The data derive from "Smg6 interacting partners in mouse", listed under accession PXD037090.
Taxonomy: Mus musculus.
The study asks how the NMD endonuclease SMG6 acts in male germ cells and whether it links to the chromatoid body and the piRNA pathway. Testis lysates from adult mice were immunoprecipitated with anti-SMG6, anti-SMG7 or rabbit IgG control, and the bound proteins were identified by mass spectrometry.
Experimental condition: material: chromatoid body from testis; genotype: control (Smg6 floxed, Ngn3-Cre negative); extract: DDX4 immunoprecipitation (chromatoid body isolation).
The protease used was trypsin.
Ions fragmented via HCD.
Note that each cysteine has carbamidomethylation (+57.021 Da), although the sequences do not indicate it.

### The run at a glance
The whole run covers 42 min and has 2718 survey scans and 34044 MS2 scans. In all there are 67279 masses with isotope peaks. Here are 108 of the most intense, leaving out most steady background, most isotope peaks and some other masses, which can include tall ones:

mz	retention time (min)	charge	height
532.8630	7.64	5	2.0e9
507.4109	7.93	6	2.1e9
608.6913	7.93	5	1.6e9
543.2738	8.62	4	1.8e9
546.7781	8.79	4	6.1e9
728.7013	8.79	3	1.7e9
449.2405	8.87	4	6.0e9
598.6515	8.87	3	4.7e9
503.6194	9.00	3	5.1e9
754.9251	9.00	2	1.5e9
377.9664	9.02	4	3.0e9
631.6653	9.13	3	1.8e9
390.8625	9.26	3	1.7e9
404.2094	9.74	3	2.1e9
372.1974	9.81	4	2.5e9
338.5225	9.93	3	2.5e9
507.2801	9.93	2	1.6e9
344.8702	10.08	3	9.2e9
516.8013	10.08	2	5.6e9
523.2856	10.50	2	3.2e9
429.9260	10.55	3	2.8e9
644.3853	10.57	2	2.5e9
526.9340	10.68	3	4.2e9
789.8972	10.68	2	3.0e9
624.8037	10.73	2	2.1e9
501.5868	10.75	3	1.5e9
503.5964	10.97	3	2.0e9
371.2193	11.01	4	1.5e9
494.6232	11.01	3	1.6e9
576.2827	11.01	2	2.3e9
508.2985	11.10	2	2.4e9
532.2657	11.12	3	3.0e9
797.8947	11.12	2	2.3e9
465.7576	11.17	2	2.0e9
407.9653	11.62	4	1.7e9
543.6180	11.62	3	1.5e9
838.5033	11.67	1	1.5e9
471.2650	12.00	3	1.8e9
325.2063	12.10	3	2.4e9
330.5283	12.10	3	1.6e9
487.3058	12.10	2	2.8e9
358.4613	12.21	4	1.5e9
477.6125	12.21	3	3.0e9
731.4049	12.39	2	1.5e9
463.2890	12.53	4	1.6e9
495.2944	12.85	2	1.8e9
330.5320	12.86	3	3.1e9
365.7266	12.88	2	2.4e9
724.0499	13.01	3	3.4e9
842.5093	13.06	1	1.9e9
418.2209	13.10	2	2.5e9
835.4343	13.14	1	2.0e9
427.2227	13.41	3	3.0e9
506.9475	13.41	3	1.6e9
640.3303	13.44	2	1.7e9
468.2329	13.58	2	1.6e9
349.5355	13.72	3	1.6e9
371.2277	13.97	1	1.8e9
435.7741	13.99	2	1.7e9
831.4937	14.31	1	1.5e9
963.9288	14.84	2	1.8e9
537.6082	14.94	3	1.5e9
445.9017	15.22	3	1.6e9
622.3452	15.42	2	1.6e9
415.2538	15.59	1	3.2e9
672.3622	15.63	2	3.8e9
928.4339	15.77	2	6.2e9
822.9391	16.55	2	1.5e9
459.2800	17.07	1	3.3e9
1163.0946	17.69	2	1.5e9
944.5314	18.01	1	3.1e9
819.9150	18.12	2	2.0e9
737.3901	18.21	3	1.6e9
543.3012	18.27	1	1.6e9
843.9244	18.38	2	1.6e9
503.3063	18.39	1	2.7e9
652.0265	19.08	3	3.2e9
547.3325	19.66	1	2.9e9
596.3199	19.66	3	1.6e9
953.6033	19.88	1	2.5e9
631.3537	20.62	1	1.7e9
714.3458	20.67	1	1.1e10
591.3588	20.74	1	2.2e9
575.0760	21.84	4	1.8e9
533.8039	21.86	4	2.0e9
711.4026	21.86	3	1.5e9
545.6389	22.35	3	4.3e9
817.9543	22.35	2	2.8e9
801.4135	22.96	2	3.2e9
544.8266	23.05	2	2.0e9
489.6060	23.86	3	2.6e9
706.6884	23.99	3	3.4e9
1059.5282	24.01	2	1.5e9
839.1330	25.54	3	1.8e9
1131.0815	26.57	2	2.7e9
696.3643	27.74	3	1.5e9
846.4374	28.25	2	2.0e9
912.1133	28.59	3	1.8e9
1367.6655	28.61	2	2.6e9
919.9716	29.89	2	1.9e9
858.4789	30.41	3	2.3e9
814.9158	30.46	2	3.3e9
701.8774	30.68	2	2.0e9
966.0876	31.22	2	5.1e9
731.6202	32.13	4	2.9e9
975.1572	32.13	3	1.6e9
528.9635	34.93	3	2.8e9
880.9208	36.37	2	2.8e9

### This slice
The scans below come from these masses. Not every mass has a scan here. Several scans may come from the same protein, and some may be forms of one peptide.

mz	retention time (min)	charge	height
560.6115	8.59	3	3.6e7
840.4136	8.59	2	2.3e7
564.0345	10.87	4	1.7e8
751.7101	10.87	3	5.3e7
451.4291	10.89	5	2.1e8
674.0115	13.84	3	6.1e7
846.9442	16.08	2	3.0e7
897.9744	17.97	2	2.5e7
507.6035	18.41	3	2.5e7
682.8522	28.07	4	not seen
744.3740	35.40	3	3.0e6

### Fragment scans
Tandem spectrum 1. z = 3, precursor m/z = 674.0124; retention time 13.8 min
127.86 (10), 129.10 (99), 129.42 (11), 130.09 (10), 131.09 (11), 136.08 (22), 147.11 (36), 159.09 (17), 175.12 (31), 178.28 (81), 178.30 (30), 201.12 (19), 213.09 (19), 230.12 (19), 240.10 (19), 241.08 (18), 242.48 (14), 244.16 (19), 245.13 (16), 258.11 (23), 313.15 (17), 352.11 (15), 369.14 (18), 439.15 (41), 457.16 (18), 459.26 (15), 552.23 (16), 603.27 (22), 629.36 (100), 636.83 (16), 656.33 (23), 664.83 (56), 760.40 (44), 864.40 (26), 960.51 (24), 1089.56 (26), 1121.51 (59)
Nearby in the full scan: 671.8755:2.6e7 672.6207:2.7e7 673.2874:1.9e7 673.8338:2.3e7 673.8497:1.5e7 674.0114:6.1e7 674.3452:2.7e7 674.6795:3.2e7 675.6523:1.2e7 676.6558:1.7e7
Fragment assignments: none made
Leading candidate: none found

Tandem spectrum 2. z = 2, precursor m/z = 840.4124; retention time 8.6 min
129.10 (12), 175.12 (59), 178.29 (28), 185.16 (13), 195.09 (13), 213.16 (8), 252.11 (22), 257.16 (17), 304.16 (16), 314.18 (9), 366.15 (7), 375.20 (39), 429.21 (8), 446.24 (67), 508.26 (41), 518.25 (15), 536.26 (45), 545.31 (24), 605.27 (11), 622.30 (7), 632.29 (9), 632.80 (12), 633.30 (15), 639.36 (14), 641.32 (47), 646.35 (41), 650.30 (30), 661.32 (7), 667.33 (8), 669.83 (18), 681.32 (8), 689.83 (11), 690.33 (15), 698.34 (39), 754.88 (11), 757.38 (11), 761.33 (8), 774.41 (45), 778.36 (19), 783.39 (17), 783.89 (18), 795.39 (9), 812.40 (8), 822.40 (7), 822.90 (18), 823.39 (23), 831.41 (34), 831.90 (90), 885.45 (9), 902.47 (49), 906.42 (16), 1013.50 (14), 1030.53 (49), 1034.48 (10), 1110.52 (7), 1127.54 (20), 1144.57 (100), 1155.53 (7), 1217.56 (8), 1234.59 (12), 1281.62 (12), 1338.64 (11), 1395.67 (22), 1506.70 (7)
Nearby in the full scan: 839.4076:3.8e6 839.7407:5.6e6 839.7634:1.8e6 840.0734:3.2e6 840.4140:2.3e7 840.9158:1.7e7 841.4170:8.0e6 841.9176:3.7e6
Fragment assignments: 175.12 y1; 195.09 int. GH; 252.11 int. HN; 304.16 y2; 366.15 int. GGHN; 375.20 y3; 429.21 y4-NH3; 446.24 y4; 508.26 a7; 518.25 b7-H2O; 536.26 b7; 545.31 y5; 622.30 a8; 632.29 b8-H2O; 632.80 y11-NH3^2; 641.32 y11^2; 646.35 y6; 650.30 b8; 661.32 y12-NH3^2; 669.83 y12^2; 689.83 y13-NH3^2; 690.33 y13-NH3^2 iso1; 698.34 y13^2; 754.88 y14^2; 757.38 y7-NH3; 761.33 b9-NH3; 774.41 y7; 778.36 b9; 783.39 y15^2; 783.89 y15^2 iso1; 831.41 precursor-H2O^2; 831.90 precursor-NH3^2; 885.45 y8-NH3; 902.47 y8; 906.42 b10; 1013.50 y9-NH3; 1030.53 y9; 1034.48 b11; 1127.54 y10-NH3; 1144.57 y10; 1217.56 b13-NH3; 1234.59 b13; 1281.62 y11; 1338.64 y12; 1395.67 y13
Leading candidate: GGGLGGHNQQQTVAAER
Confidence: 0.99

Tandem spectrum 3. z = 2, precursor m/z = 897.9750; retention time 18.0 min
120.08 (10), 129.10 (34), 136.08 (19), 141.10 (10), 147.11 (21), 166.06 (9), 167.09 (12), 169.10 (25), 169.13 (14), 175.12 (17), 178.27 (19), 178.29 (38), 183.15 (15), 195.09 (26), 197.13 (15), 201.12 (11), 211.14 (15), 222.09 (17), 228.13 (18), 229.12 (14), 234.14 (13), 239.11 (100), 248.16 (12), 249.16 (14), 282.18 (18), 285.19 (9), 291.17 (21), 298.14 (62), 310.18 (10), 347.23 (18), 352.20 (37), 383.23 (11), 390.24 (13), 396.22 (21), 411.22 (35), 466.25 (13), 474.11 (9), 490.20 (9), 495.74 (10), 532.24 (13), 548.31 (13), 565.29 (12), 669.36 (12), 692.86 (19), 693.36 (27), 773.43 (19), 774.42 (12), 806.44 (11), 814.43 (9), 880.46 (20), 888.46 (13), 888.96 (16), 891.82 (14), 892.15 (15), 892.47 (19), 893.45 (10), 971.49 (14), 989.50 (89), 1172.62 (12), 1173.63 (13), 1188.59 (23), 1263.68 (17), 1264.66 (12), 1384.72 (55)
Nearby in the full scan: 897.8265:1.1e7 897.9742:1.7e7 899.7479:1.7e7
Fragment assignments: 129.10 y1-H2O; 147.11 y1; 183.15 a2; 211.14 b2; 228.13 int. AVG; 234.14 y2; 282.18 b3; 291.17 y3; 298.14 int. PAE; 383.23 a4; 390.24 y4; 396.22 int. PVAQ; 411.22 b4; 548.31 y6; 565.29 int. PAEPVA; 692.86 y14^2; 806.44 b8; 888.96 precursor-H2O^2; 892.47 y9; 971.49 y10-H2O; 989.50 y10; 1188.59 y12; 1384.72 y14
Leading candidate: IPAEPVAQPCIASAVGSK
Confidence: 0.99

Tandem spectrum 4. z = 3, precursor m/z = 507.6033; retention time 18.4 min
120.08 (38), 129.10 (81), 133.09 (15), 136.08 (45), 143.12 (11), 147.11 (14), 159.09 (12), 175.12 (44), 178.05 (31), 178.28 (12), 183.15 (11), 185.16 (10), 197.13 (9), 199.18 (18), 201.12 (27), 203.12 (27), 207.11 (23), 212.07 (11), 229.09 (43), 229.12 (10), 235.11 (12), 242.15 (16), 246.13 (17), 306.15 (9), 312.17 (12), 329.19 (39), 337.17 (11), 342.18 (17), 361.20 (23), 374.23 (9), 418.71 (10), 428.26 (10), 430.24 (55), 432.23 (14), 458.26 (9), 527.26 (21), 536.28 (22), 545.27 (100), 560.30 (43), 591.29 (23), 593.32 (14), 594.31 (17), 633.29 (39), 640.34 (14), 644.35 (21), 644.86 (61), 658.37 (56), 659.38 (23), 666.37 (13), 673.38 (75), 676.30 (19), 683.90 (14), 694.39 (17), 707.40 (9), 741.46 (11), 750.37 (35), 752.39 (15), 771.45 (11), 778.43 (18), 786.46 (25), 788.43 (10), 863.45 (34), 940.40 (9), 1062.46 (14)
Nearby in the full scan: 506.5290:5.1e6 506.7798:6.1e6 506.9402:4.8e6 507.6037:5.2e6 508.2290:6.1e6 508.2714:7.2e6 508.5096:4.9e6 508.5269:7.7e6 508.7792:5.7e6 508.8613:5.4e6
Fragment assignments: 136.08 imm. Y; 175.12 y1; 207.11 y4-NH3^2; 312.17 y3-NH3; 329.19 y3; 430.24 y4; 432.23 b7^2; 458.26 b4; 527.26 y5-H2O; 545.27 y5; 640.34 y6-H2O; 750.37 b6; 863.45 b7
Leading candidate: TKEVYELLDTPGR
Confidence: 0.99

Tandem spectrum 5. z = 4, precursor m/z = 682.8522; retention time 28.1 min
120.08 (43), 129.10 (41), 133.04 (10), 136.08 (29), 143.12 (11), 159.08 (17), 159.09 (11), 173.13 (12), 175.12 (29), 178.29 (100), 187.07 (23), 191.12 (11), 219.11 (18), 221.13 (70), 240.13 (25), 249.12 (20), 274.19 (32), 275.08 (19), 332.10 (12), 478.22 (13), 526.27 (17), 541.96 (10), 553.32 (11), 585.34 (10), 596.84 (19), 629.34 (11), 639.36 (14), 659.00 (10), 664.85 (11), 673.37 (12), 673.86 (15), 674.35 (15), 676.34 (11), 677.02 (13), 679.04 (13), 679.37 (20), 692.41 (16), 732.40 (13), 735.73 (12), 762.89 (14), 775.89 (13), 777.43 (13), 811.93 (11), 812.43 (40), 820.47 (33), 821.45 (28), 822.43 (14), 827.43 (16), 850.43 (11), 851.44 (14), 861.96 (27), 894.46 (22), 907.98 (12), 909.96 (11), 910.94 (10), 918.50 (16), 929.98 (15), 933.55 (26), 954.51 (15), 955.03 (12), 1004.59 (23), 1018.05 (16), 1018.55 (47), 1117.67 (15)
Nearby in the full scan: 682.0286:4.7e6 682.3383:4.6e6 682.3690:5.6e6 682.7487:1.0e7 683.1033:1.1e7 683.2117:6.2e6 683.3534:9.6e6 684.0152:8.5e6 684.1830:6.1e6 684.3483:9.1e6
Fragment assignments: 120.08 imm. F; 133.04 imm. C(cam); 175.12 y1; 221.13 a2; 249.12 b2; 274.19 y2; 332.10 int. NCG; 526.27 y4; 541.96 y14^3; 639.36 y5; 679.04 y19^3; 679.37 y19^3 iso1; 735.73 y21^3; 762.89 y13^2; 812.43 y14^2; 822.43 b16-H2O^2; 861.96 y15^2; 918.50 y16^2; 1018.05 y19^2; 1018.55 y19^2 iso1
Leading candidate: TFNCGIGAALVVSKDQAEQVLHDVR isolated at M+1
Confidence: 0.85

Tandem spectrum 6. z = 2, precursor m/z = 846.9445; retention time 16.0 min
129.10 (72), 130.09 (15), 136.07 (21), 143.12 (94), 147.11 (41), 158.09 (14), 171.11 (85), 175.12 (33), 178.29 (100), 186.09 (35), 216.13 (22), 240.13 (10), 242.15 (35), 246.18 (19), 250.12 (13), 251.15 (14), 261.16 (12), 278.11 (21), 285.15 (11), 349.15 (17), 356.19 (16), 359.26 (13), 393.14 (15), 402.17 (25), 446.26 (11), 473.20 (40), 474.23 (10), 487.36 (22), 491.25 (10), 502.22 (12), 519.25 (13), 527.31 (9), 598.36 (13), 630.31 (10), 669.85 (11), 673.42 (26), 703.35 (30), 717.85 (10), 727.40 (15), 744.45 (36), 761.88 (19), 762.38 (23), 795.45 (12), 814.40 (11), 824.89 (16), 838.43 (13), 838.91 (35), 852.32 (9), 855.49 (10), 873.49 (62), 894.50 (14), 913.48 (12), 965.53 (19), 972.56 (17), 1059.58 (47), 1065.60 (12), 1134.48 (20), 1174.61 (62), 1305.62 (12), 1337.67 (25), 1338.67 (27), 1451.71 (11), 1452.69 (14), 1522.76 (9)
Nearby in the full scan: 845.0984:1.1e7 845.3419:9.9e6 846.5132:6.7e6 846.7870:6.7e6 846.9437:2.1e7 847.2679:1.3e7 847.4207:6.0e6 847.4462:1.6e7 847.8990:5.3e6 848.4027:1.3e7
Fragment assignments: 129.10 y1-H2O; 130.09 y1-NH3; 136.07 imm. Y; 143.12 a2; 147.11 y1; 158.09 int. AN-CO; 171.11 b2; 186.09 int. AN; 242.15 b3; 246.18 y2; 250.12 int. NY-CO; 278.11 int. NY; 285.15 int. VAN; 356.19 b4; 359.26 y3; 393.14 int. NYD; 487.36 y4; 491.25 a5; 502.22 b5-NH3; 519.25 b5; 673.42 y6; 717.85 y13-NH3^2; 744.45 y7; 761.88 y14^2; 762.38 y14^2 iso1; 838.43 precursor-NH3^2; 855.49 y8-H2O; 873.49 y8; 972.56 y9; 1059.58 y10; 1174.61 y11; 1337.67 y12; 1338.67 y12 iso1; 1451.71 y13; 1522.76 y14
Leading candidate: AVANYDSVEAGEKLVK
Confidence: 0.99

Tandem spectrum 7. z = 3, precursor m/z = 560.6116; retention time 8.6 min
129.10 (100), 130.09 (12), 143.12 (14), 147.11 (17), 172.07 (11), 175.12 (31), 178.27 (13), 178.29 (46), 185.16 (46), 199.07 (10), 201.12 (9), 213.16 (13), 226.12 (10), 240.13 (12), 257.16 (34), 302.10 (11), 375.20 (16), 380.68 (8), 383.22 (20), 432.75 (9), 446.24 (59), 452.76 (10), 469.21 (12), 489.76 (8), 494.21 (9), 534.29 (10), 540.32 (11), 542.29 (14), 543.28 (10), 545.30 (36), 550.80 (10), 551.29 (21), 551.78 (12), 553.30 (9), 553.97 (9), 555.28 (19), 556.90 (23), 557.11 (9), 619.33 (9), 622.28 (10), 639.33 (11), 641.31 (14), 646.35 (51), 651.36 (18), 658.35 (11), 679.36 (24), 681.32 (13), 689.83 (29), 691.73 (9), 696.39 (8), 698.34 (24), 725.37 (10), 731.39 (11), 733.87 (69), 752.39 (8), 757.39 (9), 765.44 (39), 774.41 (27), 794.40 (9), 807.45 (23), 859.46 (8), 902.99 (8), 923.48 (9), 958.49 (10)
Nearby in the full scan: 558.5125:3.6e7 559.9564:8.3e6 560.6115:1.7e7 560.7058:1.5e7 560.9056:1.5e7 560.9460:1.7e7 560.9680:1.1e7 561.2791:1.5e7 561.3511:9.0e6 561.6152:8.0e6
The same neutral mass as scan 2, at another charge and at about the same time. Shared peaks include scan 2's y1, y3, y4, y5, y6, y7, y11^2 and y13^2.
Fragment assignments: 172.07 b3; 175.12 y1; 375.20 y3; 446.24 y4; 545.30 y5; 641.31 y11^2; 646.35 y6; 689.83 y13-NH3^2; 698.34 y13^2; 774.41 y7
Leading candidate: GGGLGGHNQQQTVAAER
Confidence: 0.99

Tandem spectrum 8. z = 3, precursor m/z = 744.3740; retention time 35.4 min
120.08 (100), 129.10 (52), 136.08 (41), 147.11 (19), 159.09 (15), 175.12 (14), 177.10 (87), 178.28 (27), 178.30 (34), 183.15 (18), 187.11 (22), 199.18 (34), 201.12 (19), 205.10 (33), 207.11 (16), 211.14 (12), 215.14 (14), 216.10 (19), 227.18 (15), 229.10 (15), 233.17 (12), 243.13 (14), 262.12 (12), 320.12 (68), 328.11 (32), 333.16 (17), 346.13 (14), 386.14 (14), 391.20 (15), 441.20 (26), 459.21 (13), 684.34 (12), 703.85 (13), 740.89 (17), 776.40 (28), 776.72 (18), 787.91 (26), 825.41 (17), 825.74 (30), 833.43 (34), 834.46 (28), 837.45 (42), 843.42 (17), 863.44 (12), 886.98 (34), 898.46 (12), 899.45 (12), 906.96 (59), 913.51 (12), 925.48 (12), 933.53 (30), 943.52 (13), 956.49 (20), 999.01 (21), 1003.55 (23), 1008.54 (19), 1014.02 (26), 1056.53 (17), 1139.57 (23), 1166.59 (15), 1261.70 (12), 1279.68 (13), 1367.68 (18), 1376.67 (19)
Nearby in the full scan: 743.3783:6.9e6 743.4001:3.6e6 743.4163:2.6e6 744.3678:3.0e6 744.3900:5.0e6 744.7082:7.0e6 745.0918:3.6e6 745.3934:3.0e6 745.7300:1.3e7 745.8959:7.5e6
Fragment assignments: 120.08 imm. F; 129.10 y1-H2O; 147.11 y1; 177.10 a2; 205.10 b2; 320.12 b3; 333.16 int. FNA; 684.34 y11^2; 740.89 y12^2; 776.40 y13^2; 833.43 y14^2; 898.46 y15-NH3^2; 906.96 y15^2; 956.49 y16^2; 1008.54 y8; 1014.02 y17^2; 1139.57 y9; 1367.68 y11
Leading candidate: GFDVFNALDLMENKTFLEK
Confidence: 0.99

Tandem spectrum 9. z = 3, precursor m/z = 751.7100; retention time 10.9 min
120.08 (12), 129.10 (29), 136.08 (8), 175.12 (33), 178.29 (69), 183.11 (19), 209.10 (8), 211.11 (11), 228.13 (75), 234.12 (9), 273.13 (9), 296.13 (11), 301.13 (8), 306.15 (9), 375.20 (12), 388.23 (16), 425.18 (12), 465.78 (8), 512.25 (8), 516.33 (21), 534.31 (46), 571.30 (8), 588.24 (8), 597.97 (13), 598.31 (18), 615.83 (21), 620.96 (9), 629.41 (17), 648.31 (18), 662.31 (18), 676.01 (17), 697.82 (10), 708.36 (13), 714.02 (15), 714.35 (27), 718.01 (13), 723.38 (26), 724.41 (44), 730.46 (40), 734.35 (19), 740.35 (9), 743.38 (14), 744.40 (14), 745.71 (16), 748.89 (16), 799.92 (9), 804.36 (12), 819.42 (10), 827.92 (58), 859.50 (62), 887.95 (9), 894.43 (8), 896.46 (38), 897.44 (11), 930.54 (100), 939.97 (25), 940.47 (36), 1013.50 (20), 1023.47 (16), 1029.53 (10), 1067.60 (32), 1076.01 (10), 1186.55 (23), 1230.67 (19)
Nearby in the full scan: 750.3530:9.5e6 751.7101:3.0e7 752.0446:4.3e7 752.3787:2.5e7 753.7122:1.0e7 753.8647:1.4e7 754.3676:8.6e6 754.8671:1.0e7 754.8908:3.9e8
Fragment assignments: 120.08 imm. F; 136.08 imm. Y; 175.12 y1; 209.10 int. HA; 211.11 b2-NH3; 228.13 b2; 296.13 int. HGT; 375.20 b3; 388.23 y3; 425.18 int. GTHE; 465.78 y8^2; 512.25 b9^2; 516.33 y4; 534.31 y9^2; 615.83 y10^2; 629.41 y5; 662.31 b11^2; 676.01 y17^3; 697.82 b12^2; 714.02 y18^3; 714.35 y18^3 iso1; 730.46 y6; 740.35 b7-NH3; 745.71 precursor-H2O^3; 748.89 y12^2; 804.36 b14-NH3^2; 819.42 y14-NH3^2; 827.92 y14^2; 859.50 y7; 887.95 y15-NH3^2; 894.43 b8; 896.46 y15^2; 930.54 y8; 939.97 y16^2; 940.47 y16^2 iso1; 1013.50 y17^2; 1023.47 b9; 1067.60 y9; 1186.55 b10; 1230.67 y10
Leading candidate: LNFSHGTHEYHAETIKNVR
Confidence: 0.99

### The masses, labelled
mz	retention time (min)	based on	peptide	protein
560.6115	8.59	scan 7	GGGLGGHNQQQTVAAER	Sppl2c
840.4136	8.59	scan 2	GGGLGGHNQQQTVAAER	Sppl2c
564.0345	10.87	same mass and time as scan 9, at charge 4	LNFSHGTHEYHAETIKNVR	Pkm
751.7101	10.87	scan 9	LNFSHGTHEYHAETIKNVR	Pkm
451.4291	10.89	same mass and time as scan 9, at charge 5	LNFSHGTHEYHAETIKNVR	Pkm
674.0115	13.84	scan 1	not assigned	-
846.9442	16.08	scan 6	AVANYDSVEAGEKLVK	Hsd17b4
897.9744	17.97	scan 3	IPAEPVAQPCIASAVGSK	Sppl2c
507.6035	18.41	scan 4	TKEVYELLDTPGR	Paics
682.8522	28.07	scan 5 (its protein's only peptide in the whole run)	TFNCGIGAALVVSKDQAEQVLHDVR isolated at M+1	Gart (rests on one peptide)
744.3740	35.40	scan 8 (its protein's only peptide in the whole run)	GFDVFNALDLMENKTFLEK	Nmt1 (or a close relative) (rests on one peptide)

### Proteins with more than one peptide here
- Scans 2, 3 and 7: 2 peptides of Signal peptide peptidase-like 2C (Sppl2c, A2A6C4). These scans cover residues 227-243 and 543-560 of its 690 residues.